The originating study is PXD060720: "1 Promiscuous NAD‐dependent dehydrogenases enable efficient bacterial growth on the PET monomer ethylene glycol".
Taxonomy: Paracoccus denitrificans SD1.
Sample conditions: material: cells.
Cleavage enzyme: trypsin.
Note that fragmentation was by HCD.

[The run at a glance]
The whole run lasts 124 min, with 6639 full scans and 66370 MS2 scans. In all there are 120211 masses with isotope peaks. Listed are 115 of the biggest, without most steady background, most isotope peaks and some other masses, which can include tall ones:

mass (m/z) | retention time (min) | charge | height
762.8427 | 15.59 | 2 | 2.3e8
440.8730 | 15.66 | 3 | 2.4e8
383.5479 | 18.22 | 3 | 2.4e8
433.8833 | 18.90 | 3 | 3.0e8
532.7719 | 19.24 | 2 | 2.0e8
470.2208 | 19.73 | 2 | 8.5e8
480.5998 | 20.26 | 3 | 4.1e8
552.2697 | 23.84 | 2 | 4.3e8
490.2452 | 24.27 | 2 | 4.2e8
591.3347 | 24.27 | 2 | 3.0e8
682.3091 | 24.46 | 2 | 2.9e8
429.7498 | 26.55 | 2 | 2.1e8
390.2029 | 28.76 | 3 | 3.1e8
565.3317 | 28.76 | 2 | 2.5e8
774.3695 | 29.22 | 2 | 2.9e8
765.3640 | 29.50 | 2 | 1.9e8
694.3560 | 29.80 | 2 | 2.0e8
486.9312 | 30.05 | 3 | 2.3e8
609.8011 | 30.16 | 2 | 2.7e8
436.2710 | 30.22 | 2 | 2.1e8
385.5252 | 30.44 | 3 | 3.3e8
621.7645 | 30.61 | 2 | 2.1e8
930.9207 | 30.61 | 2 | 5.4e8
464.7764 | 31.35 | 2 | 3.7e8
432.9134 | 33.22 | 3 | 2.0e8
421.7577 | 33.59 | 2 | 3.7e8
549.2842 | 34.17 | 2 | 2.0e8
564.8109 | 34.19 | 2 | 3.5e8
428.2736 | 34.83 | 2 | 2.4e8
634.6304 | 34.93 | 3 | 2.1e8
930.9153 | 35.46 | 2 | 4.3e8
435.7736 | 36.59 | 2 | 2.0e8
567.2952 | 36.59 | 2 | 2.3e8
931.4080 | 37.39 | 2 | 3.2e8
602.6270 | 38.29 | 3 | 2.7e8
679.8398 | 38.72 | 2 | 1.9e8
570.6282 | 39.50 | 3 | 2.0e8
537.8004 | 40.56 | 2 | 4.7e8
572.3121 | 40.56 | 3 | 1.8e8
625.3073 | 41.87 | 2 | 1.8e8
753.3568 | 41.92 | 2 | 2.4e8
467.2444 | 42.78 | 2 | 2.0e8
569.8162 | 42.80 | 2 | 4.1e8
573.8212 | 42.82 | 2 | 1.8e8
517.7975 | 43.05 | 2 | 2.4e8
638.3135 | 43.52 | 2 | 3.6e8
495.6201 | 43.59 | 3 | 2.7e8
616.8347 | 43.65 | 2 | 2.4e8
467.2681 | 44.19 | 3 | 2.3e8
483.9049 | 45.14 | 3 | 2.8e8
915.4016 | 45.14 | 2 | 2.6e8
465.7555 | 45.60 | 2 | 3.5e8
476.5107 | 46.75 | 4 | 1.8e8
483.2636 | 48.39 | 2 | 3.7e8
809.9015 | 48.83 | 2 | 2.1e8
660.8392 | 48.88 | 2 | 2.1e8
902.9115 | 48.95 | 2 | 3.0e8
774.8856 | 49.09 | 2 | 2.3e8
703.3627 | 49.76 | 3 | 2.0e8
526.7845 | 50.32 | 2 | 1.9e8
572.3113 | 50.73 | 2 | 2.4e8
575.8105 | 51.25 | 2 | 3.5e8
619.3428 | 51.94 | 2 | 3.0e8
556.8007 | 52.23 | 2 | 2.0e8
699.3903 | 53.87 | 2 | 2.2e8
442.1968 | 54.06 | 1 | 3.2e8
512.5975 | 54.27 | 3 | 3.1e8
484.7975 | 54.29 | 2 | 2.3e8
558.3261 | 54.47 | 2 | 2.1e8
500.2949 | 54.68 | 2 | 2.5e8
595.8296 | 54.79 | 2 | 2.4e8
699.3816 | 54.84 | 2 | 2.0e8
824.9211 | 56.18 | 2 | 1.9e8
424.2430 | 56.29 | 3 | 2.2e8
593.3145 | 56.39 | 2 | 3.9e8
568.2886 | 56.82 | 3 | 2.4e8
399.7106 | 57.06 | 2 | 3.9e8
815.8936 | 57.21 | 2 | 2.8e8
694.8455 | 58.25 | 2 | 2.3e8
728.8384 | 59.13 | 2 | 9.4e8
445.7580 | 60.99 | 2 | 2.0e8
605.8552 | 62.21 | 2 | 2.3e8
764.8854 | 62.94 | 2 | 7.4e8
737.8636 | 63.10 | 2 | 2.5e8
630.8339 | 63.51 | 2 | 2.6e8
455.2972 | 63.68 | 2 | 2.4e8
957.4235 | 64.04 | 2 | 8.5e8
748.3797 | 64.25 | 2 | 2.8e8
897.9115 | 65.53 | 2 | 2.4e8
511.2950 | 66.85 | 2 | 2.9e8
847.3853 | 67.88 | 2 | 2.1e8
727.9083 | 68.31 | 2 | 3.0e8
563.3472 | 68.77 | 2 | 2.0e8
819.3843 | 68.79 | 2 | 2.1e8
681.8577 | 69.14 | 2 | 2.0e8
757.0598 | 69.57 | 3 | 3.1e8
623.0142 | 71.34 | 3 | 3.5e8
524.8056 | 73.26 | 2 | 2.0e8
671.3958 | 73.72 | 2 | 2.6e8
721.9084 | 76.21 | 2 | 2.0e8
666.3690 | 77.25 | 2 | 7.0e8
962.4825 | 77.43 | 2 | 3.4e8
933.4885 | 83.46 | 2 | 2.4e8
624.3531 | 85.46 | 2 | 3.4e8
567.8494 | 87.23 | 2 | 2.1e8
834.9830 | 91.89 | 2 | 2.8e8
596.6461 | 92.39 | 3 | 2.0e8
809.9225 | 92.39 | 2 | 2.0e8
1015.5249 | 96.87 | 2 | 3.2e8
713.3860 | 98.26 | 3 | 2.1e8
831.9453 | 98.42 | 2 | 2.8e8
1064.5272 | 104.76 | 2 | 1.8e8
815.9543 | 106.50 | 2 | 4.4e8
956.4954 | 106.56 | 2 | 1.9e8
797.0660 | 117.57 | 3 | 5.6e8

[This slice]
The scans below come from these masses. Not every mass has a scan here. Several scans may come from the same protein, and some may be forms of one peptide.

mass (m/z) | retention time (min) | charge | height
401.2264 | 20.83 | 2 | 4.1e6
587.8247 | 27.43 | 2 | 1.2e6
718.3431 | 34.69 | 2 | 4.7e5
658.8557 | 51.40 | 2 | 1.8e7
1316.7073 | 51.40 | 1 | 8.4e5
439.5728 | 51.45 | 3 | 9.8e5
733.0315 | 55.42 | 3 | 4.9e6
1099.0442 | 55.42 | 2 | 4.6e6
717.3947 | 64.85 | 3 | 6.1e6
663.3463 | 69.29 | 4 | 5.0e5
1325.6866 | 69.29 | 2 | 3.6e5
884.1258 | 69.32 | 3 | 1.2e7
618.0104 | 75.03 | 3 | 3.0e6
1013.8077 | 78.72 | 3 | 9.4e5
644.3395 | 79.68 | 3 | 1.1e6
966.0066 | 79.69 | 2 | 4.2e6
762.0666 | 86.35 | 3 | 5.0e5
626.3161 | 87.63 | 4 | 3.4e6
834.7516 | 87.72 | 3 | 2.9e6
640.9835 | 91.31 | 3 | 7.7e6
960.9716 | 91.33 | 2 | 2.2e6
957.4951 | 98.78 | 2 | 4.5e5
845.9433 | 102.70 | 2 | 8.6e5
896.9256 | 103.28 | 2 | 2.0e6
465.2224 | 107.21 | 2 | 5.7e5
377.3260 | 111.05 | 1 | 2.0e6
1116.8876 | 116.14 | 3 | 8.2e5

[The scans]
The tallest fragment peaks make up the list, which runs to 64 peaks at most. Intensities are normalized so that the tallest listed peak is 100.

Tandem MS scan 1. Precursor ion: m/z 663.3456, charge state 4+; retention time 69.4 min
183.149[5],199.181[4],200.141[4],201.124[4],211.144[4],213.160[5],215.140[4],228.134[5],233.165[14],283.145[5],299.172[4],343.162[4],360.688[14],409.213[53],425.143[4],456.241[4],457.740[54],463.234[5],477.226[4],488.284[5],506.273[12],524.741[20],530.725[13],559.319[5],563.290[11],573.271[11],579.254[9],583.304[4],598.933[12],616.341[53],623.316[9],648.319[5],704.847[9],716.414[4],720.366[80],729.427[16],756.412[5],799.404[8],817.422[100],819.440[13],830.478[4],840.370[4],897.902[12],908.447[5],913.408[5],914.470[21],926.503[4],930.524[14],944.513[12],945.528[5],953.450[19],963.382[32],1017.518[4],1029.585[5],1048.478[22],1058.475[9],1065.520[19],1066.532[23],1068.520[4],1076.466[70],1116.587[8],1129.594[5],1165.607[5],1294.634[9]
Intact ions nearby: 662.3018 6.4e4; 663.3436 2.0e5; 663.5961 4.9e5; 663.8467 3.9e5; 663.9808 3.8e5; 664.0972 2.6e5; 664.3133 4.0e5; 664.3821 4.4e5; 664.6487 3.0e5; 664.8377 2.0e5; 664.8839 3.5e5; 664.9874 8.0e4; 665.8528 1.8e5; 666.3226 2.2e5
What each peak is:
- 488.284: y5
- 559.319: y6
- 616.341: y7
- 729.427: y8
- 830.478: y9
- 944.513: y11
- 1129.594: y14
- 840.370: b8
- 953.450: b9
- 477.226: b9²⁺
- 1066.532: b10
- 1165.607: b11
- 583.304: b11²⁺
- 1294.634: b12
- 704.847: b13²⁺
- 200.141: y2-H2O
- 201.124: y2-NH3
- 926.503: y11-H2O
- 228.134: internal IGG
- 299.172: internal IGGA
- 343.162: internal VEN
Proposed peptides:
  MSADLGHQIIVENIGGAGGTLGAGNVAK, 0.90
Protein: Uncharacterized protein UPF0065 (Pden_4404, A1BAC4)
Probably co-isolated: YFDLHGDDLPPPGLYDR, charge 3, m/z 663.98; its peaks: y5 623.316, y6 720.366, y7 817.422, y8 914.470, b8 963.382, b9 1076.466

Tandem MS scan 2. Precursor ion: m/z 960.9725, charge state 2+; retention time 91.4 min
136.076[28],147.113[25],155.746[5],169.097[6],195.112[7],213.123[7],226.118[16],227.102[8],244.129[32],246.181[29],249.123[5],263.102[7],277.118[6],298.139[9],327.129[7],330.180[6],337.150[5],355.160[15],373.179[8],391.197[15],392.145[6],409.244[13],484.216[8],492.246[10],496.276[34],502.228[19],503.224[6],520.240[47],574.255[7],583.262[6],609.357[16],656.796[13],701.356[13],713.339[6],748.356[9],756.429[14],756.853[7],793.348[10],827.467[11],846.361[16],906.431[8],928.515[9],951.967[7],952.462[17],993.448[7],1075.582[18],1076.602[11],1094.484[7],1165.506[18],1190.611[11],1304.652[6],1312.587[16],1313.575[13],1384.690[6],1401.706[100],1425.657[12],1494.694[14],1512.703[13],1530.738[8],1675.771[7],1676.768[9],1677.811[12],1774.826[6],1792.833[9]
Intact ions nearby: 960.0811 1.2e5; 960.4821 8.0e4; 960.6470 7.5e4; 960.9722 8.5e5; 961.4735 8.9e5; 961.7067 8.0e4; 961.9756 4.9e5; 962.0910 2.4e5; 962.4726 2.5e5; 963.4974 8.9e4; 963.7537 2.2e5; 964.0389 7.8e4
What each peak is:
- 147.113: y1
- 246.181: y2
- 409.244: y3
- 496.276: y4
- 609.357: y5
- 756.429: y6
- 827.467: y7
- 928.515: y8
- 1075.582: y9
- 1190.611: y10
- 1304.652: y11
- 1401.706: y12
- 701.356: y12²⁺
- 1530.738: y13
- 1677.811: y14
- 1792.833: y15
- 244.129: b2
- 391.197: b3
- 520.240: b4
- 846.361: b7
- 1094.484: b9
- 1165.506: b10
- 583.262: b10²⁺
- 1312.587: b11
- 656.796: b11²⁺
- 1425.657: b12
- 713.339: b12²⁺
- 1512.703: b13
- 756.853: b13²⁺
- 1675.771: b14
- 1774.826: b15
- 1384.690: y12-NH3
- 226.118: b2-H2O
- 227.102: b2-NH3
- 502.228: b4-H2O
- 574.255: b10-H2O²⁺
- 1494.694: b13-H2O
- 492.246: a4
- 951.967: precursor-H2O²⁺
- 952.462: precursor-NH3²⁺
- 249.123: internal FT
- 263.102: internal DF
- 277.118: internal FE
- 327.129: internal PND
- 392.145: internal DFE
- 136.076: Imm-Y
- 1676.768: b14 M+1
Proposed peptides:
  KDFEPNDFTAFISYVK, 0.99
Protein: Uncharacterized protein UPF0065 (Pden_4404, A1BAC4)

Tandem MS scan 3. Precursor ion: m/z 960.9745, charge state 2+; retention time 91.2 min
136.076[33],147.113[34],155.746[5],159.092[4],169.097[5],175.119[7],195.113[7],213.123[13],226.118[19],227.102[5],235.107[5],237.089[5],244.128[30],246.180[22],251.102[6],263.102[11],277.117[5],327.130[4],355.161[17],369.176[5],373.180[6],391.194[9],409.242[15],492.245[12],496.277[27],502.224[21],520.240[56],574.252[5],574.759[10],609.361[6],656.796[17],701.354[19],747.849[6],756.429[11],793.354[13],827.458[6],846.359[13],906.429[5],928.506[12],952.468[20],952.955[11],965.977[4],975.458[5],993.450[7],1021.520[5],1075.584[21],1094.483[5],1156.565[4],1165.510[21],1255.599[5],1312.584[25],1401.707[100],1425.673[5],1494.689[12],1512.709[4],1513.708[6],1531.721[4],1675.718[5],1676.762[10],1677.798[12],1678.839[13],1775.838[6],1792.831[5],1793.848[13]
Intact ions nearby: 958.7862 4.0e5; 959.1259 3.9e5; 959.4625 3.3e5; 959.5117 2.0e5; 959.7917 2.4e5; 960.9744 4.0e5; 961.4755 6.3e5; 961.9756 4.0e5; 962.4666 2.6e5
The same precursor as scan 2 and at about the same time. Recurring here: scan 2's y6, y7, y8, y9, y12, y12²⁺, y14 and y15.
What each peak is:
- 147.113: y1
- 246.180: y2
- 409.242: y3
- 496.277: y4
- 609.361: y5
- 756.429: y6
- 827.458: y7
- 928.506: y8
- 1075.584: y9
- 1401.707: y12
- 701.354: y12²⁺
- 1677.798: y14
- 1792.831: y15
- 244.128: b2
- 391.194: b3
- 520.240: b4
- 846.359: b7
- 993.450: b8
- 1094.483: b9
- 1165.510: b10
- 1312.584: b11
- 656.796: b11²⁺
- 1425.673: b12
- 1512.709: b13
- 1513.708: y13-NH3
- 1775.838: y15-NH3
- 226.118: b2-H2O
- 227.102: b2-NH3
- 373.180: b3-H2O
- 502.224: b4-H2O
- 574.252: b10-H2O²⁺
- 574.759: b10-NH3²⁺
- 1494.689: b13-H2O
- 747.849: b13-H2O²⁺
- 492.245: a4
- 952.468: precursor-NH3²⁺
- 235.107: internal DF-CO
- 251.102: internal SY
- 263.102: internal DF
- 277.117: internal FE
- 327.130: internal PND
- 136.076: Imm-Y
Proposed peptides:
  KDFEPNDFTAFISYVK, 0.99
Protein: Uncharacterized protein UPF0065 (Pden_4404, A1BAC4)

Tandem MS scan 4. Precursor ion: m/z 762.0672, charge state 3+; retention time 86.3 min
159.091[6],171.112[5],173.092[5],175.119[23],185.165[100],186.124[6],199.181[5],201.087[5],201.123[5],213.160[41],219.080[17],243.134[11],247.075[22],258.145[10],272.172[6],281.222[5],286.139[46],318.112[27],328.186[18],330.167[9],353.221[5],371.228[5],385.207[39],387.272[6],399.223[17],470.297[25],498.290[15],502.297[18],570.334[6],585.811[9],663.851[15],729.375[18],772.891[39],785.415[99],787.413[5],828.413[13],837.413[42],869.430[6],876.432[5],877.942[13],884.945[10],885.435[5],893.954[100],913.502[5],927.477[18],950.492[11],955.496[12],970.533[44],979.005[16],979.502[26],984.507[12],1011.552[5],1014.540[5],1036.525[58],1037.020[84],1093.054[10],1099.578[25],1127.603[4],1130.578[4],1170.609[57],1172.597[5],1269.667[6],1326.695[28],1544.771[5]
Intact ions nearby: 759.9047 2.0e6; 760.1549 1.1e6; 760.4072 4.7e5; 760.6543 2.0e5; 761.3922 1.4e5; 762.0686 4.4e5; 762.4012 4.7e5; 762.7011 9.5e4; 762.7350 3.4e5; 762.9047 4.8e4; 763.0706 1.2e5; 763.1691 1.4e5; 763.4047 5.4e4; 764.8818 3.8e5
What each peak is: nothing assigned
Proposed peptides: unassigned

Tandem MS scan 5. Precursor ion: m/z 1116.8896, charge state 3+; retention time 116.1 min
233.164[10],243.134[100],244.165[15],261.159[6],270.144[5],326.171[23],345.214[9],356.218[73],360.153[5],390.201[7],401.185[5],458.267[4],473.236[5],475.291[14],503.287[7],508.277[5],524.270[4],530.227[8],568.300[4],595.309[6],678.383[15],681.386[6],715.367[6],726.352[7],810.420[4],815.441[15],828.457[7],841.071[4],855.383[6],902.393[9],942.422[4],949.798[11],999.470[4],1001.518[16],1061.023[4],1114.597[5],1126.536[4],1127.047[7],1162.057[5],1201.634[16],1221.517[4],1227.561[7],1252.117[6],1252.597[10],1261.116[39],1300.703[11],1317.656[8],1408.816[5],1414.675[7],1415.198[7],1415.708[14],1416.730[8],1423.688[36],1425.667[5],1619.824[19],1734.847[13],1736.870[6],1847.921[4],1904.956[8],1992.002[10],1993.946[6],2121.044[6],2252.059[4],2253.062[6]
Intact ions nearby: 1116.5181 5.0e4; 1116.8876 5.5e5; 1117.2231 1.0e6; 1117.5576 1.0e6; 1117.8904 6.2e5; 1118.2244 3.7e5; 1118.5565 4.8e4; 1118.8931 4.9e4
What each peak is:
- 244.165: y2
- 345.214: y3
- 508.277: y4
- 678.383: y6
- 815.441: y7
- 1001.518: y8
- 1114.597: y9
- 1201.634: y10
- 1300.703: y11
- 1619.824: y14
- 810.420: y14²⁺
- 1734.847: y15
- 1847.921: y16
- 1904.956: y17
- 1992.002: y18
- 2121.044: y19
- 1061.023: y19²⁺
- 2252.059: y20
- 1126.536: y20²⁺
- 1162.057: y21²⁺
- 1261.116: y23²⁺
- 1317.656: y24²⁺
- 1423.688: y26²⁺
- 243.134: b2
- 356.218: b3
- 503.287: b4
- 715.367: b6
- 828.457: b7
- 1252.597: y23-NH3²⁺
- 1414.675: y26-H2O²⁺
- 475.291: a4
- 233.164: internal LF-CO
- 261.159: internal LF
- 270.144: internal PTA
- 326.171: internal PDL
- 360.153: internal FPD
- 390.201: internal ELF
- 401.185: internal PTAM
- 473.236: internal LFPD
- 524.270: internal PDLPT
- 530.227: internal PTAME
- 595.309: internal PDLPTA
- 1127.047: y20²⁺ M+1
- 2253.062: y20 M+1
Proposed peptides:
  LELFPDLPTAMESGLDGFDVSIWHGIYTPK, 0.99
Protein: Uncharacterized protein UPF0065 (Pden_4404, A1BAC4)

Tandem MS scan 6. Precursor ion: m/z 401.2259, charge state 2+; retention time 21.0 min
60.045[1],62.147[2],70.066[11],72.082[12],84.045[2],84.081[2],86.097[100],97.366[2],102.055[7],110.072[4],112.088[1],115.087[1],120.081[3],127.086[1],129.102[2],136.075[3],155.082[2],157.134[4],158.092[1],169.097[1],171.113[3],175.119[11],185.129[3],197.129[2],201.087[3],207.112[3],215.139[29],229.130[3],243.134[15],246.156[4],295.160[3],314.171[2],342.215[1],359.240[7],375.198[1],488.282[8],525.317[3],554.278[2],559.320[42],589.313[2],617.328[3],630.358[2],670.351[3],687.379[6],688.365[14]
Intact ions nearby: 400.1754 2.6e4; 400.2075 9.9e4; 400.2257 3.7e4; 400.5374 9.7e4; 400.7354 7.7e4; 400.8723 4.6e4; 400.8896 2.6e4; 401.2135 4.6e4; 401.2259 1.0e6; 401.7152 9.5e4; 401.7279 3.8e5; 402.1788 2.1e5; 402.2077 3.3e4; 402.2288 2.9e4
What each peak is:
- 175.119: y1
- 246.156: y2
- 359.240: y3
- 488.282: y4
- 559.320: y5
- 688.365: y6
- 243.134: b2
- 314.171: b3
- 158.092: y1-NH3
- 229.130: y2-NH3
- 342.215: y3-NH3
- 670.351: y6-H2O
- 215.139: a2
- 157.134: internal IA-CO
- 185.129: internal IA
- 201.087: internal EA
- 84.045: Imm-E-H2O
- 86.097: Imm-L/I
- 102.055: Imm-E
- 112.088: Imm-R-NH3
Proposed peptides:
  LEAEIAR, 0.98
Protein: Uncharacterized protein UPF0065 (Pden_4404, A1BAC4)

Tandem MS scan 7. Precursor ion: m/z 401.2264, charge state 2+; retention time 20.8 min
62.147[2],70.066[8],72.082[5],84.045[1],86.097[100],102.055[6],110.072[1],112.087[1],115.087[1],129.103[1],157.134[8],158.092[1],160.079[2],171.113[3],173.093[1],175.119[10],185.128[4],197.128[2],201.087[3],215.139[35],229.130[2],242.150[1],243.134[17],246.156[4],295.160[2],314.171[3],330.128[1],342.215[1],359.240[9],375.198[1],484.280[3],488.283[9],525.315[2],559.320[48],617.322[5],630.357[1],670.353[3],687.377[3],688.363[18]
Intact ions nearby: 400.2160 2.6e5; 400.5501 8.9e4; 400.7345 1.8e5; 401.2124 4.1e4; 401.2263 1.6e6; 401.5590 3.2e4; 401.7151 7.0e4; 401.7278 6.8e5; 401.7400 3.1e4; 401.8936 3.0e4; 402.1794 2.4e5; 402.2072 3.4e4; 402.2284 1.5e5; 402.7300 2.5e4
The same precursor as scan 6 and at about the same time. The peaks in common include scan 6's b2, b3, y1, y2, y3, y4, y5 and y6.
What each peak is:
- 175.119: y1
- 246.156: y2
- 359.240: y3
- 488.283: y4
- 559.320: y5
- 688.363: y6
- 243.134: b2
- 314.171: b3
- 158.092: y1-NH3
- 229.130: y2-NH3
- 342.215: y3-NH3
- 670.353: y6-H2O
- 215.139: a2
- 157.134: internal IA-CO
- 173.093: internal EA-CO
- 185.128: internal IA
- 201.087: internal EA
- 330.128: internal EAE
- 84.045: Imm-E-H2O
- 86.097: Imm-L/I
- 102.055: Imm-E
- 112.087: Imm-R-NH3
Proposed peptides:
  LEAEIAR, 0.98
Protein: Uncharacterized protein UPF0065 (Pden_4404, A1BAC4)
Probably co-isolated: IGAAIAER, charge 2, m/z 400.73; its peaks: b2 171.113, b3 242.150, y3 375.198, y6 630.357, y7 687.377

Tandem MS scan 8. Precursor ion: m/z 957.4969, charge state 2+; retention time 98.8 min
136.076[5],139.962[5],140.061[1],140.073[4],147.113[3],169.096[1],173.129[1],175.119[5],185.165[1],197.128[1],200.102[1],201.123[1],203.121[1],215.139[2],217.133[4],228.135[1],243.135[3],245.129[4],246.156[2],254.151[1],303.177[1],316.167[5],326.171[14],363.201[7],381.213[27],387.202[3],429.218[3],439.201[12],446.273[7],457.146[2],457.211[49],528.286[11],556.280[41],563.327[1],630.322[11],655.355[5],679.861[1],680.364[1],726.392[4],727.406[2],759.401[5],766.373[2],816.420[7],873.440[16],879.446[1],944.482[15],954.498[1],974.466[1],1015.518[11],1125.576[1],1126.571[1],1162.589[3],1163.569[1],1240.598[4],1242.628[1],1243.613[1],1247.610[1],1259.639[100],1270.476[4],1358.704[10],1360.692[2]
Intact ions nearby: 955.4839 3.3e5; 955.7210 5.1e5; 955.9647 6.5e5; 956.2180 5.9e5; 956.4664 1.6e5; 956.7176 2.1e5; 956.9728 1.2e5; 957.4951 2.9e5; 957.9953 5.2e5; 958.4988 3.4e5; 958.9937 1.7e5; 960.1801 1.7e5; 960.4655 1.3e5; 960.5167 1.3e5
What each peak is:
- 175.119: y1
- 246.156: y2
- 446.273: y4
- 759.401: y7
- 816.420: y8
- 873.440: y9
- 944.482: y10
- 1015.518: y11
- 1162.589: y12
- 1259.639: y13
- 630.322: y13²⁺
- 1358.704: y14
- 679.861: y14²⁺
- 326.171: b3
- 457.211: b4
- 556.280: b5
- 655.355: b6
- 439.201: b4-H2O
- 197.128: a2
- 429.218: a4
- 528.286: a5
- 173.129: internal TV-CO
- 200.102: internal AAG
- 201.123: internal TV
- 215.139: internal IT
- 217.133: internal PF-CO
- 245.129: internal PF
- 316.167: internal PFA
- 387.202: internal PFAA
- 680.364: y14²⁺ M+1
Proposed peptides:
  [Gln->pyro-Glu]-QITMVVPFAAGGPTDTVAR, 0.99
Protein: Uncharacterized protein UPF0065 (Pden_4404, A1BAC4)

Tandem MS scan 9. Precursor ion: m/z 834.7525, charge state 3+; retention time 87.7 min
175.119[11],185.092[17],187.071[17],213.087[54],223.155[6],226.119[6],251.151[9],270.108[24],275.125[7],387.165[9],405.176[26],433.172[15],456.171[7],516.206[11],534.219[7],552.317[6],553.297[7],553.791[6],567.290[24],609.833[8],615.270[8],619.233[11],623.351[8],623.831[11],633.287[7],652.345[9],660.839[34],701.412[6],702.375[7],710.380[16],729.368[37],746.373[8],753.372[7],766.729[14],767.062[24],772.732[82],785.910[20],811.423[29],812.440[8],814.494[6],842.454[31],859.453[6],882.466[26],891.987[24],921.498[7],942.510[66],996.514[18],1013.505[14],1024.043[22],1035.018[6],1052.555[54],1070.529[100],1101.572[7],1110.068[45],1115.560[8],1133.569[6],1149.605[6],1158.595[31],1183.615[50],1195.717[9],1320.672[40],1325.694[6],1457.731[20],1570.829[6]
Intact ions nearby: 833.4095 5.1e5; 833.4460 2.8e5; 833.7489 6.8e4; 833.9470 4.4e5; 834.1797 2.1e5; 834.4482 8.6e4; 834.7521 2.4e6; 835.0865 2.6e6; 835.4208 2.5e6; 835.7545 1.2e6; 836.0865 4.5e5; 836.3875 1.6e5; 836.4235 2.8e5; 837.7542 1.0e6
What each peak is:
- 175.119: y1
- 552.317: y4
- 623.351: y5
- 710.380: y6
- 811.423: y7
- 882.466: y8
- 1013.505: y9
- 1070.529: y10
- 1183.615: y11
- 1320.672: y12
- 660.839: y12²⁺
- 1457.731: y13
- 729.368: y13²⁺
- 785.910: y14²⁺
- 842.454: y15²⁺
- 891.987: y16²⁺
- 942.510: y17²⁺
- 1024.043: y18²⁺
- 1052.555: y19²⁺
- 1110.068: y20²⁺
- 1158.595: y21²⁺
- 772.732: y21³⁺
- 187.071: b2
- 456.171: b5
- 619.233: b6
- 185.092: internal DP-CO
- 213.087: internal DP
- 223.155: internal LH-CO
- 251.151: internal LH
- 270.108: internal PDG
- 275.125: internal HH
- 433.172: internal PDGY
- 534.219: internal PDGYT
- 633.287: internal PDGYTV
Proposed peptides:
  ADPDGYTVLLHHIGMATSATLYR, 0.99
Protein: Uncharacterized protein UPF0065 (Pden_4404, A1BAC4)

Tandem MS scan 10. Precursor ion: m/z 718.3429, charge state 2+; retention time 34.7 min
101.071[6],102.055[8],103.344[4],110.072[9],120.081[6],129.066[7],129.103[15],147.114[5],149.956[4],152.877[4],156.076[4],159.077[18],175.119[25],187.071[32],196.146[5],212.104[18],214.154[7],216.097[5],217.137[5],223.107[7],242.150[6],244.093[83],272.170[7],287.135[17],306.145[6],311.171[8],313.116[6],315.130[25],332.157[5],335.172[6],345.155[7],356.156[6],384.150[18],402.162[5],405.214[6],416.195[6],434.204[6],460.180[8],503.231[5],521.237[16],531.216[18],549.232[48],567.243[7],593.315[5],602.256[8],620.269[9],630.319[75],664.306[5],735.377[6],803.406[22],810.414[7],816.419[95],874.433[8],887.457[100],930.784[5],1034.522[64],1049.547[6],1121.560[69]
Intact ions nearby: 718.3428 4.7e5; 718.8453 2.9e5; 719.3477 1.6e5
What each peak is:
- 175.119: y1
- 405.214: y3
- 630.319: y6
- 816.419: y8
- 887.457: y9
- 1034.522: y10
- 1121.560: y11
- 187.071: b2
- 244.093: b3
- 315.130: b4
- 402.162: b5
- 549.232: b6
- 620.269: b7
- 287.135: y2-NH3
- 384.150: b5-H2O
- 531.216: b6-H2O
- 602.256: b7-H2O
- 159.077: a2
- 216.097: a3
- 521.237: a6
- 101.071: internal AG-CO
- 129.066: internal AG
- 306.145: internal ASF
- 102.055: Imm-E
- 120.081: Imm-F
Proposed peptides:
  DAGASFAVSPGATER, 0.99
Protein: 2-dehydro-3-deoxy-phosphogluconate aldolase (Pden_1245, A1B1F6)

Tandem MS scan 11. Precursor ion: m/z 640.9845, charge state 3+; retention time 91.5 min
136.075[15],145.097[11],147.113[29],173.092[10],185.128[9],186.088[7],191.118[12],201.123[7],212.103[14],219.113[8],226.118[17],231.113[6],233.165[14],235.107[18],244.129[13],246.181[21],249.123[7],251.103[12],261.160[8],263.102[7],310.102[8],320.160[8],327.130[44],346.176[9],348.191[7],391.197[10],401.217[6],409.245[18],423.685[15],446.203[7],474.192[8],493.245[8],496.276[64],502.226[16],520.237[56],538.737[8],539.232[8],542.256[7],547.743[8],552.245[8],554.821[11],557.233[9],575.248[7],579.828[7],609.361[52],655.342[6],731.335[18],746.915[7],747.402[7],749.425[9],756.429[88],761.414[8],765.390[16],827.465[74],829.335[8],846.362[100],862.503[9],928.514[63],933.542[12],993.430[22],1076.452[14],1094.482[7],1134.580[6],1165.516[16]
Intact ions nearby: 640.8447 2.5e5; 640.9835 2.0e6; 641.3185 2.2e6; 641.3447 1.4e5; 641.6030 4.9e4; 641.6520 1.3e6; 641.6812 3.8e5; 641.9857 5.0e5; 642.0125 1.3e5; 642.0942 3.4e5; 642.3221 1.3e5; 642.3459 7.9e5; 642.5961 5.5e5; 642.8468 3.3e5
Same neutral mass as scan 2, at another charge and at about the same time. Recurring here: that scan's y1, y2, y3, y4, y5, y6, y7 and y8.
What each peak is:
- 147.113: y1
- 246.181: y2
- 409.245: y3
- 496.276: y4
- 609.361: y5
- 756.429: y6
- 827.465: y7
- 928.514: y8
- 244.129: b2
- 391.197: b3
- 520.237: b4
- 731.335: b6
- 846.362: b7
- 423.685: b7²⁺
- 993.430: b8
- 1094.482: b9
- 547.743: b9²⁺
- 1165.516: b10
- 226.118: b2-H2O
- 502.226: b4-H2O
- 829.335: b7-NH3
- 538.737: b9-H2O²⁺
- 539.232: b9-NH3²⁺
- 145.097: internal TA-CO
- 173.092: internal TA
- 191.118: internal AF-CO
- 201.123: internal IS
- 212.103: internal PN
- 219.113: internal AF
- 231.113: internal FT-H2O
- 233.165: internal FI-CO
- 235.107: internal DF-CO
- 249.123: internal FT
- 251.103: internal SY
- 261.160: internal FI
- 263.102: internal DF
- 320.160: internal FTA
- 327.130: internal PND
- 348.191: internal FIS
- 575.248: internal PNDFT
- 136.075: Imm-Y
Proposed peptides:
  KDFEPNDFTAFISYVK, 0.99
Protein: Uncharacterized protein UPF0065 (Pden_4404, A1BAC4)

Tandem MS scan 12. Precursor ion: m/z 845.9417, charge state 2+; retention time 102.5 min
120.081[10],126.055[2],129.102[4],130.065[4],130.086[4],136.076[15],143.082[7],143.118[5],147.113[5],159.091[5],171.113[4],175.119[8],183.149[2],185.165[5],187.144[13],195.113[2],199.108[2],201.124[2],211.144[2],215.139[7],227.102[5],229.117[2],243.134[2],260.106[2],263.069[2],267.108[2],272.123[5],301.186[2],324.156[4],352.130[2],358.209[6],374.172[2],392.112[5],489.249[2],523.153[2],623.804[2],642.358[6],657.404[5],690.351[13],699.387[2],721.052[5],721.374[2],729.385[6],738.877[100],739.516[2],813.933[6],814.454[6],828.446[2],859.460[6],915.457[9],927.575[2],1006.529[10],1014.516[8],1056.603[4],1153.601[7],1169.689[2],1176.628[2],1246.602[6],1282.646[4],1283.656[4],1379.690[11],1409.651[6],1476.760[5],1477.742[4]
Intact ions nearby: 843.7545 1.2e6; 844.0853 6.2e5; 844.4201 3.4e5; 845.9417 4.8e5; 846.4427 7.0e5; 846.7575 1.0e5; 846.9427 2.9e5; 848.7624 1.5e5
What each peak is:
- 175.119: y1
- 657.404: y6
- 859.460: y8
- 1006.529: y9
- 1153.601: y10
- 1282.646: y11
- 1379.690: y12
- 690.351: y12²⁺
- 1476.760: y13
- 738.877: y13²⁺
- 215.139: b2
- 187.144: a2
- 183.149: internal LP-CO
- 195.113: internal PP
- 199.108: internal PE-CO
- 201.124: internal DL-CO
- 211.144: internal LP
- 227.102: internal PE
- 229.117: internal DL
- 324.156: internal PPE
- 374.172: internal PEF
- 120.081: Imm-F
- 1283.656: y11 M+1
Proposed peptides:
  TLPPEFFSDLLQGAR, 0.99
Protein: pyridoxal kinase (Pden_1437, A1B1Z4)

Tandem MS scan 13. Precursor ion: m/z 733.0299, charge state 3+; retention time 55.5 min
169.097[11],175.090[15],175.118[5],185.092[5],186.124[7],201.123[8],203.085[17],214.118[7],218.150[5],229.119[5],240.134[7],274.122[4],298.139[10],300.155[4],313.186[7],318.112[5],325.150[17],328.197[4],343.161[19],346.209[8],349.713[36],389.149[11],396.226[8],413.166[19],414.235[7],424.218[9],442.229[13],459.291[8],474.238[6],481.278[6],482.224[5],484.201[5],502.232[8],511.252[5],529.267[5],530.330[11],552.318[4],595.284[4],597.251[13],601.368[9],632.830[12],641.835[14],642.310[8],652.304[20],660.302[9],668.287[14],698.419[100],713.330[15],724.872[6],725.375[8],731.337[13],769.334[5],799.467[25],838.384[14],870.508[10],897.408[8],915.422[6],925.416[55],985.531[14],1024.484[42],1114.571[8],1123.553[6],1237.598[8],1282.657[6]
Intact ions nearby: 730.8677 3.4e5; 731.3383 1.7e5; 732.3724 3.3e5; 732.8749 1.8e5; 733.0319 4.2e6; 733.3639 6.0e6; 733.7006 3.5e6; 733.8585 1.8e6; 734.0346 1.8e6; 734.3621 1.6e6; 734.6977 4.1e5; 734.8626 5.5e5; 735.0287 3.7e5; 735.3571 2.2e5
What each peak is:
- 218.150: y2
- 346.209: y3
- 459.291: y4
- 530.330: y5
- 601.368: y6
- 698.419: y7
- 349.713: y7²⁺
- 799.467: y8
- 870.508: y9
- 985.531: y10
- 1114.571: y11
- 1282.657: y13
- 641.835: y13²⁺
- 203.085: b2
- 274.122: b3
- 389.149: b4
- 502.232: b5
- 660.302: b7
- 731.337: b8
- 915.422: b10
- 201.123: y2-NH3
- 328.197: y3-H2O
- 632.830: y13-H2O²⁺
- 724.872: y15-H2O²⁺
- 713.330: b8-H2O
- 897.408: b10-H2O
- 175.090: a2
- 474.238: a5
- 169.097: internal AP
- 185.092: internal PS
- 240.134: internal PAA
- 298.139: internal PAE
- 300.155: internal ADL
- 313.186: internal ALQ
- 318.112: internal MAD
- 413.166: internal PAED
- 481.278: internal PAALQ
- 482.224: internal PSPAE
- 484.201: internal PAEDA
- 552.318: internal PAALQA
- 597.251: internal PSPAED
- 725.375: y15-H2O²⁺ M+1
Proposed peptides:
  AMADLGTAPSPAEDATPAALQAK, 0.99
Protein: Uncharacterized protein UPF0065 (Pden_4404, A1BAC4)
Probably co-isolated: EVNVVSWGGAYER, charge 2, m/z 733.35; its peaks: y1 175.118, b2 229.119, b3 343.161, b4 442.229, y5 595.284, y6 652.304, y7 838.384, y8 925.416, y9 1024.484, y10 1123.553, y11 1237.598

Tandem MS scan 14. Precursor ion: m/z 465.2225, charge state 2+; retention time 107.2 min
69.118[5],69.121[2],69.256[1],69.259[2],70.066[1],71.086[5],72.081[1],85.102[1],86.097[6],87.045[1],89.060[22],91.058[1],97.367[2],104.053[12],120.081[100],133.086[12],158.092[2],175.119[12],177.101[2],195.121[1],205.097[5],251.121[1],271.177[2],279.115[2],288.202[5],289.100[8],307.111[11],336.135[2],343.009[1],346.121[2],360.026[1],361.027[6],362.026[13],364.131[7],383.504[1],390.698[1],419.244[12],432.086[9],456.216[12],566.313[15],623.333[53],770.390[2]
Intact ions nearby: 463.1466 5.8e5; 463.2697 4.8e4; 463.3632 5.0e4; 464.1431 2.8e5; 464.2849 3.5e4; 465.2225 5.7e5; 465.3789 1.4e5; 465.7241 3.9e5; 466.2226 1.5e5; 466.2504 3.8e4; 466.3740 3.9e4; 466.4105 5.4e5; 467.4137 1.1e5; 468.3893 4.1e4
What each peak is: nothing assigned
Proposed peptides: no reliable match

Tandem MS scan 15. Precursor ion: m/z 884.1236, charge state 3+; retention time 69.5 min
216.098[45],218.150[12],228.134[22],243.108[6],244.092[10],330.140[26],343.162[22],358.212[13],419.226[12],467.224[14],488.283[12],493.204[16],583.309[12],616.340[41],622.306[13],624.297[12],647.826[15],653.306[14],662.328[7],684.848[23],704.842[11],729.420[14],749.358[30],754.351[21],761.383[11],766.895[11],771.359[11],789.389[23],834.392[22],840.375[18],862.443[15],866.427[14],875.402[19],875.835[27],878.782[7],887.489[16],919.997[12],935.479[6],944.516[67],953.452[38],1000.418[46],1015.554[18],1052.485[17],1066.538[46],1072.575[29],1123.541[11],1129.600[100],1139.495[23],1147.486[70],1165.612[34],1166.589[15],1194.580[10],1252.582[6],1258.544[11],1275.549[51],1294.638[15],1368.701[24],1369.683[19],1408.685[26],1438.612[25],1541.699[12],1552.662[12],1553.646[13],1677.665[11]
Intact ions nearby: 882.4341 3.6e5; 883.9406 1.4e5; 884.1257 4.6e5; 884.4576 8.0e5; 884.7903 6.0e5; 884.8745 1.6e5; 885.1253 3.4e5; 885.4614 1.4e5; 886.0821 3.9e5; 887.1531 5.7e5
Same neutral mass as scan 1, at another charge and at about the same time. The peaks in common include that scan's b11²⁺, b12, b13²⁺, y5, y7, y8, y11 and y14.
What each peak is:
- 218.150: y2
- 488.283: y5
- 616.340: y7
- 729.420: y8
- 887.489: y10
- 944.516: y11
- 1015.554: y12
- 1072.575: y13
- 1129.600: y14
- 840.375: b8
- 953.452: b9
- 1066.538: b10
- 1165.612: b11
- 583.309: b11²⁺
- 1294.638: b12
- 647.826: b12²⁺
- 1408.685: b13
- 704.842: b13²⁺
- 761.383: b14²⁺
- 216.098: internal GGT
- 228.134: internal IGG
- 243.108: internal AGN
- 343.162: internal VEN
Proposed peptides:
  MSADLGHQIIVENIGGAGGTLGAGNVAK, 0.99
Protein: Uncharacterized protein UPF0065 (Pden_4404, A1BAC4)

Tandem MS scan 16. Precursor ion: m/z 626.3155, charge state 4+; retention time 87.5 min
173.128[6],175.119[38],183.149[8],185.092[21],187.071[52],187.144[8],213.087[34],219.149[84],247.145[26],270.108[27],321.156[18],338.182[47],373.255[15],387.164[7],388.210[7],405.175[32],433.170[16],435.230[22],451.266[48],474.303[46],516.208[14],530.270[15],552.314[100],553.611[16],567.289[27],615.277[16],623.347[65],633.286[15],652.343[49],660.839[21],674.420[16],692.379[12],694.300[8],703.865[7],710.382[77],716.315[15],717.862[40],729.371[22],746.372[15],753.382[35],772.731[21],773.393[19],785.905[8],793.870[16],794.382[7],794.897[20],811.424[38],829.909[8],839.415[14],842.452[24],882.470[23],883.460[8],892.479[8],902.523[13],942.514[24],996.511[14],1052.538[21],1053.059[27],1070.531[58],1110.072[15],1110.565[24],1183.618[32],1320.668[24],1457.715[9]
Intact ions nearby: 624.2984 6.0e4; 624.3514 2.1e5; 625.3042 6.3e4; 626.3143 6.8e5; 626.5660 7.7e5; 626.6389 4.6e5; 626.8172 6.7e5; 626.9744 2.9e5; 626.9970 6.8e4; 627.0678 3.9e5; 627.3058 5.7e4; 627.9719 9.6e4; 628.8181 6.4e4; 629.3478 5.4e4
The same neutral mass as scan 9, in a different charge state and at about the same time. Recurring here: that scan's y13, y13²⁺, y14²⁺, y15²⁺, y17²⁺, y19²⁺, y20²⁺ and y21³⁺.
What each peak is:
- 175.119: y1
- 338.182: y2
- 451.266: y3
- 552.314: y4
- 623.347: y5
- 710.382: y6
- 811.424: y7
- 882.470: y8
- 1070.531: y10
- 1183.618: y11
- 1320.668: y12
- 660.839: y12²⁺
- 1457.715: y13
- 729.371: y13²⁺
- 785.905: y14²⁺
- 842.452: y15²⁺
- 942.514: y17²⁺
- 1052.538: y19²⁺
- 1110.072: y20²⁺
- 772.731: y21³⁺
- 187.071: b2
- 321.156: y2-NH3
- 692.379: y6-H2O
- 883.460: y16-NH3²⁺
- 185.092: internal DP-CO
- 213.087: internal DP
- 270.108: internal PDG
- 388.210: internal LHH
- 433.170: internal PDGY
- 633.286: internal PDGYTV
- 1110.565: y20²⁺ M+1
Proposed peptides:
  ADPDGYTVLLHHIGMATSATLYR, 0.99
Protein: Uncharacterized protein UPF0065 (Pden_4404, A1BAC4)

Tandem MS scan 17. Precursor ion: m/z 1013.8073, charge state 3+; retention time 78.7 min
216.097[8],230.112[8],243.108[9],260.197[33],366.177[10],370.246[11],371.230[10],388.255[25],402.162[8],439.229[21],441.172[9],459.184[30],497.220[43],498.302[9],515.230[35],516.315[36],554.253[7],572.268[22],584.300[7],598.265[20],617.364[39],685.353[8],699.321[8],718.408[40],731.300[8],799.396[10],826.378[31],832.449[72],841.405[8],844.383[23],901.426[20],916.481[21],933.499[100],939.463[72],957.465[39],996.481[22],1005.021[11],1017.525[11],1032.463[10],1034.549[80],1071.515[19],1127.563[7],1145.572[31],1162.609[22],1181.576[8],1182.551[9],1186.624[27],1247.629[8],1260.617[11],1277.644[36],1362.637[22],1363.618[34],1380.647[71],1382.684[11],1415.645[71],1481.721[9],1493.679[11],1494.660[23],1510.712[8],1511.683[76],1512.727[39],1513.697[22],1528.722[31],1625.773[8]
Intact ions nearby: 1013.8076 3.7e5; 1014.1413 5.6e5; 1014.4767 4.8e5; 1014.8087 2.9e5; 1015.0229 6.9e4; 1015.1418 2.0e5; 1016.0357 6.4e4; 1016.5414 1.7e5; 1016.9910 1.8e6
What each peak is:
- 260.197: y2
- 388.255: y3
- 516.315: y4
- 617.364: y5
- 718.408: y6
- 832.449: y7
- 933.499: y8
- 1034.549: y9
- 1162.609: y10
- 1277.644: y11
- 1380.647: y12
- 1511.683: y13
- 216.097: b3
- 515.230: b6
- 731.300: b8
- 844.383: b9
- 957.465: b10
- 1071.515: b12
- 1415.645: b15
- 1528.722: b16
- 370.246: y3-H2O
- 371.230: y3-NH3
- 498.302: y4-H2O
- 916.481: y8-NH3
- 1017.525: y9-NH3
- 1145.572: y10-NH3
- 1260.617: y11-NH3
- 1362.637: y12-H2O
- 1363.618: y12-NH3
- 1493.679: y13-H2O
- 1494.660: y13-NH3
- 366.177: b5-H2O
- 497.220: b6-H2O
- 598.265: b7-H2O
- 826.378: b9-H2O
- 939.463: b10-H2O
- 996.481: b11-H2O
- 1181.576: b13-H2O
- 1182.551: b13-NH3
- 1510.712: b16-H2O
- 230.112: internal QT
- 243.108: internal GGQ
- 402.162: internal GQTD
Proposed peptides:
  GTGPAMTDLLGGQTDIMCDQTTNTTQQIK, 0.90
Protein: Uncharacterized protein UPF0065 (Pden_4404, A1BAC4)

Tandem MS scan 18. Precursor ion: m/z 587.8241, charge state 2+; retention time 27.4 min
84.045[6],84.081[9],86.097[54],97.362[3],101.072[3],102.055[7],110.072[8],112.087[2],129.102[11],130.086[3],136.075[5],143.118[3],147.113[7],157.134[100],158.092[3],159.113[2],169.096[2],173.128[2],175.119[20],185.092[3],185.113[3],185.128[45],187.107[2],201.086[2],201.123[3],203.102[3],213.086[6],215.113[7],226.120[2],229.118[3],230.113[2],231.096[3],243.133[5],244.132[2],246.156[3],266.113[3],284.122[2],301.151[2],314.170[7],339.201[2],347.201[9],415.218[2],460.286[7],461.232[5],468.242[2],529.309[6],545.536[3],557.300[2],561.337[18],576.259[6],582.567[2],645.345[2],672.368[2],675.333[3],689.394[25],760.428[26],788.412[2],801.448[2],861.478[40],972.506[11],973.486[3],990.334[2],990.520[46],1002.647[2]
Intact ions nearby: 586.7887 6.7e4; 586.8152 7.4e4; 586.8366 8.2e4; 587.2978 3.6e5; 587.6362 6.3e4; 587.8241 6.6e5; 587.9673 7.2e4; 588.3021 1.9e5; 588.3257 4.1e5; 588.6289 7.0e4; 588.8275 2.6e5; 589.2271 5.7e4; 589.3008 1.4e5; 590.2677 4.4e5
What each peak is:
- 175.119: y1
- 246.156: y2
- 347.201: y3
- 460.286: y4
- 561.337: y5
- 689.394: y6
- 760.428: y7
- 861.478: y8
- 990.520: y9
- 185.128: b2
- 314.170: b3
- 415.218: b4
- 158.092: y1-NH3
- 672.368: y6-NH3
- 972.506: y9-H2O
- 973.486: y9-NH3
- 468.242: b5-H2O
- 157.134: a2
- 203.102: internal ET-CO
- 213.086: internal ET-H2O
- 230.113: internal QT
- 231.096: internal ET
- 243.133: internal IE
- 301.151: internal TAQ
- 84.045: Imm-E-H2O
- 86.097: Imm-L/I
- 101.072: Imm-Q
- 102.055: Imm-E
- 112.087: Imm-R-NH3
Proposed peptides:
  AIETAQTLTAR, 0.99
Protein: pyridoxal kinase (Pden_1437, A1B1Z4)

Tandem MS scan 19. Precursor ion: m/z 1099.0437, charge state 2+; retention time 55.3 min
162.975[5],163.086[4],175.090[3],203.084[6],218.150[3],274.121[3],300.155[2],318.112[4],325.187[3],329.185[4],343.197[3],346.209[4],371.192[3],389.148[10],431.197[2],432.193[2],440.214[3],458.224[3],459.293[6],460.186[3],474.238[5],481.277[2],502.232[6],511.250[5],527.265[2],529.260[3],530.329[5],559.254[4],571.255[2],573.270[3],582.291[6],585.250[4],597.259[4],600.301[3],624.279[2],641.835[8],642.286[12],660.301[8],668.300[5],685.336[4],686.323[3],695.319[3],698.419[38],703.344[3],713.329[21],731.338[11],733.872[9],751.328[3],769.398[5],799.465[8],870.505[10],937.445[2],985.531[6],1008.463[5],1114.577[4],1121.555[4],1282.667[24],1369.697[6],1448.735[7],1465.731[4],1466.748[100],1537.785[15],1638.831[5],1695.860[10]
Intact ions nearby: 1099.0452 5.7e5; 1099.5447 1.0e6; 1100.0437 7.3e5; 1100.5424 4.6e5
The same neutral mass as scan 13, at another charge and at about the same time. The peaks in common include that scan's y5, y7, y8, y9, y10, y11, y13 and y13²⁺.
What each peak is:
- 218.150: y2
- 346.209: y3
- 459.293: y4
- 530.329: y5
- 698.419: y7
- 799.465: y8
- 870.505: y9
- 985.531: y10
- 1114.577: y11
- 1282.667: y13
- 641.835: y13²⁺
- 1369.697: y14
- 1466.748: y15
- 733.872: y15²⁺
- 1537.785: y16
- 769.398: y16²⁺
- 1638.831: y17
- 1695.860: y18
- 203.084: b2
- 274.121: b3
- 389.148: b4
- 502.232: b5
- 559.254: b6
- 660.301: b7
- 731.338: b8
- 329.185: y3-NH3
- 1448.735: y15-H2O
- 642.286: b7-H2O
- 713.329: b8-H2O
- 175.090: a2
- 474.238: a5
- 703.344: a8
- 300.155: internal ADL
- 318.112: internal MAD
- 343.197: internal LGTA
- 431.197: internal MADL
- 481.277: internal PAALQ
- 585.250: internal PAEDAT
Proposed peptides:
  AMADLGTAPSPAEDATPAALQAK, 0.99
Protein: Uncharacterized protein UPF0065 (Pden_4404, A1BAC4)

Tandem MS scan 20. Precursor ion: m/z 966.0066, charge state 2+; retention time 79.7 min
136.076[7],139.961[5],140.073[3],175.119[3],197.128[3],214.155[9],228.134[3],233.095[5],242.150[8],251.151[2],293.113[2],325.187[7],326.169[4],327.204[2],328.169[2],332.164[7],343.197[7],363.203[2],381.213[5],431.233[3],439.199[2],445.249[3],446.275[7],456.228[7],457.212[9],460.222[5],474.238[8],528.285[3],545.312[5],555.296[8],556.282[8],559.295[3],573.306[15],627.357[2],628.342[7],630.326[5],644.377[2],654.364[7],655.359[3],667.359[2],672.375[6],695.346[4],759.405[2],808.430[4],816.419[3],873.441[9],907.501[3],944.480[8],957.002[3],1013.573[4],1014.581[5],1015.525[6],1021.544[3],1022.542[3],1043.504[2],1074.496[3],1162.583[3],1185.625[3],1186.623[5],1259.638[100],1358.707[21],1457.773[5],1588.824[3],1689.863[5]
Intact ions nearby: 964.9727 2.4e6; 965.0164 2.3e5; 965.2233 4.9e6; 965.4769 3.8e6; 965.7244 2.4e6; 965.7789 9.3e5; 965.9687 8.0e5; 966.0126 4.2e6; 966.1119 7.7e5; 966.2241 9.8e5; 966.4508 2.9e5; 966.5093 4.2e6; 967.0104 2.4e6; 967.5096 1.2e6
Against scan 8, this peptide measures about 17.02 Da heavier. Shared peaks include scan 8's y8, y9, y10, y11, y12, y13, y13²⁺ and y14. Moved by the same mass: that scan's b3 to 343.197, b4 to 474.238, b5 to 573.306, b6 to 672.375.
What each peak is:
- 175.119: y1
- 446.275: y4
- 759.405: y7
- 816.419: y8
- 873.441: y9
- 944.480: y10
- 1015.525: y11
- 1162.583: y12
- 1259.638: y13
- 630.326: y13²⁺
- 1358.707: y14
- 1457.773: y15
- 1588.824: y16
- 1689.863: y17
- 242.150: b2
- 343.197: b3
- 474.238: b4
- 573.306: b5
- 672.375: b6
- 325.187: b3-H2O
- 326.169: b3-NH3
- 456.228: b4-H2O
- 457.212: b4-NH3
- 555.296: b5-H2O
- 556.282: b5-NH3
- 654.364: b6-H2O
- 214.155: a2
- 545.312: a5
- 644.377: a6
- 957.002: precursor-H2O²⁺
- 197.128: internal VP
- 233.095: internal TM
- 332.164: internal TMV
- 431.233: internal TMVV
- 445.249: internal ITMV
Proposed peptides:
  QITMVVPFAAGGPTDTVAR, 0.99
Protein: Uncharacterized protein UPF0065 (Pden_4404, A1BAC4)

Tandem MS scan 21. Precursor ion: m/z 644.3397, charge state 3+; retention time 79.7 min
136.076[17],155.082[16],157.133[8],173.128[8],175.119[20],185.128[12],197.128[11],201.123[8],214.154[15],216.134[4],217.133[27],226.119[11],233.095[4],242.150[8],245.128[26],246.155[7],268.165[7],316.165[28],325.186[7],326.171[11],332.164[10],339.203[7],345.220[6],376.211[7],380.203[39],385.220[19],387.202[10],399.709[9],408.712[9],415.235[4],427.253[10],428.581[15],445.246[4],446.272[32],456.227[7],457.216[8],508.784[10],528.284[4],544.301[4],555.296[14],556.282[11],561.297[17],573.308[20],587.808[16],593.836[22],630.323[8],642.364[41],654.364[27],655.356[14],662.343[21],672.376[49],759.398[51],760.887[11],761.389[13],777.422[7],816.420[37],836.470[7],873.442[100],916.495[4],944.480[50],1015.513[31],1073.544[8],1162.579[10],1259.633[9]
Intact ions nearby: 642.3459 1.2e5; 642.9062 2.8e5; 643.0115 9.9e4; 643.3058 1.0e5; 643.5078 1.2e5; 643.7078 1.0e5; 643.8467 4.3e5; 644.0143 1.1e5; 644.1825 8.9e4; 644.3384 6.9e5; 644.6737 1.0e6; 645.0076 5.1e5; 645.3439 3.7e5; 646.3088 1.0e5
The same neutral mass as scan 20, in a different charge state and at about the same time. Recurring here: scan 20's y7, y8, y9, y10, y11, y12, y13 and y13²⁺.
What each peak is:
- 175.119: y1
- 246.155: y2
- 345.220: y3
- 446.272: y4
- 561.297: y5
- 662.343: y6
- 759.398: y7
- 380.203: y7²⁺
- 816.420: y8
- 408.712: y8²⁺
- 873.442: y9
- 944.480: y10
- 1015.513: y11
- 1162.579: y12
- 1259.633: y13
- 630.323: y13²⁺
- 242.150: b2
- 573.308: b5
- 672.376: b6
- 916.495: b8
- 399.709: y8-H2O²⁺
- 325.186: b3-H2O
- 326.171: b3-NH3
- 456.227: b4-H2O
- 457.216: b4-NH3
- 555.296: b5-H2O
- 556.282: b5-NH3
- 654.364: b6-H2O
- 655.356: b6-NH3
- 214.154: a2
- 155.082: internal GP
- 173.128: internal TV-CO
- 197.128: internal VP
- 201.123: internal TV
- 217.133: internal PF-CO
- 233.095: internal TM
- 245.128: internal PF
- 316.165: internal PFA
- 332.164: internal TMV
- 387.202: internal PFAA
- 415.235: internal VPFA
- 445.246: internal ITMV
Proposed peptides:
  QITMVVPFAAGGPTDTVAR, 0.99
Protein: Uncharacterized protein UPF0065 (Pden_4404, A1BAC4)

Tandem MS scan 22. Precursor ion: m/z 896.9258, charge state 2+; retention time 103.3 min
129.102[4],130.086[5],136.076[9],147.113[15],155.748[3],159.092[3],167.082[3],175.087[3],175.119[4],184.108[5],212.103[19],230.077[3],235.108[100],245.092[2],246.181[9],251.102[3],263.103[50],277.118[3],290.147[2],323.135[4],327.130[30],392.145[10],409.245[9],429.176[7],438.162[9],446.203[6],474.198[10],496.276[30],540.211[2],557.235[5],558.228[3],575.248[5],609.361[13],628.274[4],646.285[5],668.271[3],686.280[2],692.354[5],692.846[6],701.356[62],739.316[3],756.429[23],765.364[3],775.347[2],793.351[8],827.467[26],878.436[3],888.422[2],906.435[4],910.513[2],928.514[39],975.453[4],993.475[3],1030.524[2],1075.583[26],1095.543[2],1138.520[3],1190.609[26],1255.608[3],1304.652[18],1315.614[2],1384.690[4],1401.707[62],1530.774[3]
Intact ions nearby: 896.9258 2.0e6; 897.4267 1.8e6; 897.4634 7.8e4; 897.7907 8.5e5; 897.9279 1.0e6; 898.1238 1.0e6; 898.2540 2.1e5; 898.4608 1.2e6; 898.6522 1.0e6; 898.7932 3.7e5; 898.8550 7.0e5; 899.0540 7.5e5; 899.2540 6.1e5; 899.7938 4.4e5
Against scan 2, the neutral mass is about 128.09 Da lighter. Recurring here: scan 2's y6, y7, y8, y9, y10, y11, y12 and y12²⁺. Shifted by that mass: that scan's b3 to 263.103 (b2 here), b4 to 392.145 (b3 here).
What each peak is:
- 147.113: y1
- 246.181: y2
- 409.245: y3
- 496.276: y4
- 609.361: y5
- 756.429: y6
- 827.467: y7
- 928.514: y8
- 1075.583: y9
- 1190.609: y10
- 1304.652: y11
- 1401.707: y12
- 701.356: y12²⁺
- 263.103: b2
- 392.145: b3
- 129.102: y1-H2O
- 130.086: y1-NH3
- 1384.690: y12-NH3
- 692.354: y12-H2O²⁺
- 692.846: y12-NH3²⁺
- 245.092: b2-H2O
- 235.108: a2
- 184.108: internal PN-CO
- 212.103: internal PN
- 230.077: internal ND
- 251.102: internal SY
- 277.118: internal FE
- 327.130: internal PND
- 474.198: internal PNDF
- 575.248: internal PNDFT
- 646.285: internal PNDFTA
- 136.076: Imm-Y
Proposed peptides:
  DFEPNDFTAFISYVK, 0.99
Protein: Uncharacterized protein UPF0065 (Pden_4404, A1BAC4)

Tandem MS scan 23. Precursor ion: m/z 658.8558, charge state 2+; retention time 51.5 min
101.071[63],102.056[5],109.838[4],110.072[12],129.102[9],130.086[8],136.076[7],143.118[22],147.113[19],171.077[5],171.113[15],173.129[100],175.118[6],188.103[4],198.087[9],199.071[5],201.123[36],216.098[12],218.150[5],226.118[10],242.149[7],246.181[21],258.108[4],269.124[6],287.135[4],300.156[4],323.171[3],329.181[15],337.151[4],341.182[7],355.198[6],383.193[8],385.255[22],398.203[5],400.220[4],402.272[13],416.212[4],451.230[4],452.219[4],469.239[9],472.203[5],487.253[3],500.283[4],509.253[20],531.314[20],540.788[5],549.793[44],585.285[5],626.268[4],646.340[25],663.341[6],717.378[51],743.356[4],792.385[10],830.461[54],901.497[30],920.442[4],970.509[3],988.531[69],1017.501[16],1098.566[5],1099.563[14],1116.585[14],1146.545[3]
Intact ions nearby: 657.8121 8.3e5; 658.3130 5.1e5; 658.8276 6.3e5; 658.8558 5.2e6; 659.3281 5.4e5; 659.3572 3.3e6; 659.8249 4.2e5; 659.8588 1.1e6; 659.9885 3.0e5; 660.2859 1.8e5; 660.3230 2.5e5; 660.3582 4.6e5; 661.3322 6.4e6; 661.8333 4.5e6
What each peak is:
- 147.113: y1
- 246.181: y2
- 402.272: y4
- 531.314: y5
- 646.340: y6
- 717.378: y7
- 830.461: y8
- 901.497: y9
- 988.531: y10
- 1116.585: y11
- 201.123: b2
- 329.181: b3
- 416.212: b4
- 487.253: b5
- 129.102: y1-H2O
- 130.086: y1-NH3
- 1099.563: y11-NH3
- 549.793: y11-H2O²⁺
- 398.203: b4-H2O
- 469.239: b5-H2O
- 173.129: a2
- 188.103: internal QS-CO
- 198.087: internal QS-H2O
- 216.098: internal QS
- 242.149: internal LQ
- 269.124: internal QSA-H2O
- 287.135: internal QSA
- 400.220: internal LQSA
- 101.071: Imm-Q
- 102.056: Imm-E
Proposed peptides:
  SLQSALADEGVVK, 0.99
Protein: Uncharacterized protein UPF0065 (Pden_4404, A1BAC4)
Probably co-isolated: GIEPQEYDPLR, charge 2, m/z 658.83; its peaks: b2 171.113, y1 175.118, b3 300.156, y3 385.255, y4 500.283, y5 663.341, y6 792.385, y7 920.442, y8 1017.501, y9 1146.545

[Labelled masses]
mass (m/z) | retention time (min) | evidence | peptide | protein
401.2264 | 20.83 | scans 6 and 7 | LEAEIAR | Uncharacterized protein UPF0065 (A1BAC4)
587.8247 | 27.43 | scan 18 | AIETAQTLTAR | pyridoxal kinase (A1B1Z4)
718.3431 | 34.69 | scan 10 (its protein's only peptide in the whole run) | DAGASFAVSPGATER | 2-dehydro-3-deoxy-phosphogluconate aldolase (A1B1F6) (rests on one peptide)
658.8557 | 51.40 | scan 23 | SLQSALADEGVVK | Uncharacterized protein UPF0065 (A1BAC4)
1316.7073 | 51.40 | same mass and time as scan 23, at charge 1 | SLQSALADEGVVK | Uncharacterized protein UPF0065 (A1BAC4)
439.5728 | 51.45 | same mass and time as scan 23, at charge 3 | SLQSALADEGVVK | Uncharacterized protein UPF0065 (A1BAC4)
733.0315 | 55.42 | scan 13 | AMADLGTAPSPAEDATPAALQAK | Uncharacterized protein UPF0065 (A1BAC4)
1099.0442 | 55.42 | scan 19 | AMADLGTAPSPAEDATPAALQAK | Uncharacterized protein UPF0065 (A1BAC4)
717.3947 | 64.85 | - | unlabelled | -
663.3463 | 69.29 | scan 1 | MSADLGHQIIVENIGGAGGTLGAGNVAK | Uncharacterized protein UPF0065 (A1BAC4)
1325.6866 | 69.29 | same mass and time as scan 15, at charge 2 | MSADLGHQIIVENIGGAGGTLGAGNVAK | Uncharacterized protein UPF0065 (A1BAC4)
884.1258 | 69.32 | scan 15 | MSADLGHQIIVENIGGAGGTLGAGNVAK | Uncharacterized protein UPF0065 (A1BAC4)
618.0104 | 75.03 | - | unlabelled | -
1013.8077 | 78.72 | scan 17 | GTGPAMTDLLGGQTDIMCDQTTNTTQQIK | Uncharacterized protein UPF0065 (A1BAC4)
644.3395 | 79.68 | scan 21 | QITMVVPFAAGGPTDTVAR | Uncharacterized protein UPF0065 (A1BAC4)
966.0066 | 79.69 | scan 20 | QITMVVPFAAGGPTDTVAR | Uncharacterized protein UPF0065 (A1BAC4)
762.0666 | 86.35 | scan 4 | unlabelled | -
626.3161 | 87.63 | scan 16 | ADPDGYTVLLHHIGMATSATLYR | Uncharacterized protein UPF0065 (A1BAC4)
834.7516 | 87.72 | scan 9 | ADPDGYTVLLHHIGMATSATLYR | Uncharacterized protein UPF0065 (A1BAC4)
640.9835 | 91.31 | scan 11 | KDFEPNDFTAFISYVK | Uncharacterized protein UPF0065 (A1BAC4)
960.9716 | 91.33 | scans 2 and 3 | KDFEPNDFTAFISYVK | Uncharacterized protein UPF0065 (A1BAC4)
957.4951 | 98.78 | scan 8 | [Gln->pyro-Glu]-QITMVVPFAAGGPTDTVAR | Uncharacterized protein UPF0065 (A1BAC4)
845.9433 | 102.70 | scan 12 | TLPPEFFSDLLQGAR | pyridoxal kinase (A1B1Z4)
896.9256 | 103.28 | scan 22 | DFEPNDFTAFISYVK | Uncharacterized protein UPF0065 (A1BAC4)
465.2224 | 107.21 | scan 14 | unlabelled | -
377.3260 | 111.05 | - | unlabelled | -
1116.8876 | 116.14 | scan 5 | LELFPDLPTAMESGLDGFDVSIWHGIYTPK | Uncharacterized protein UPF0065 (A1BAC4)

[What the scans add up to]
- Scans 1, 2, 3, 5, 6, 7, 8, 9, 11, 13, 15, 16, 17, 19, 20, 21, 22 and 23: 10 peptides of Uncharacterized protein UPF0065 (Pden_4404, A1BAC4). These scans cover residues 29-47, 53-103, 130-145, 184-212, 227-256 and 269-311 of its 324 residues.
- Scans 12 and 18: 2 peptides of pyridoxal kinase (Pden_1437, A1B1Z4). These scans cover residues 56-70 and 242-252 of its 282 residues.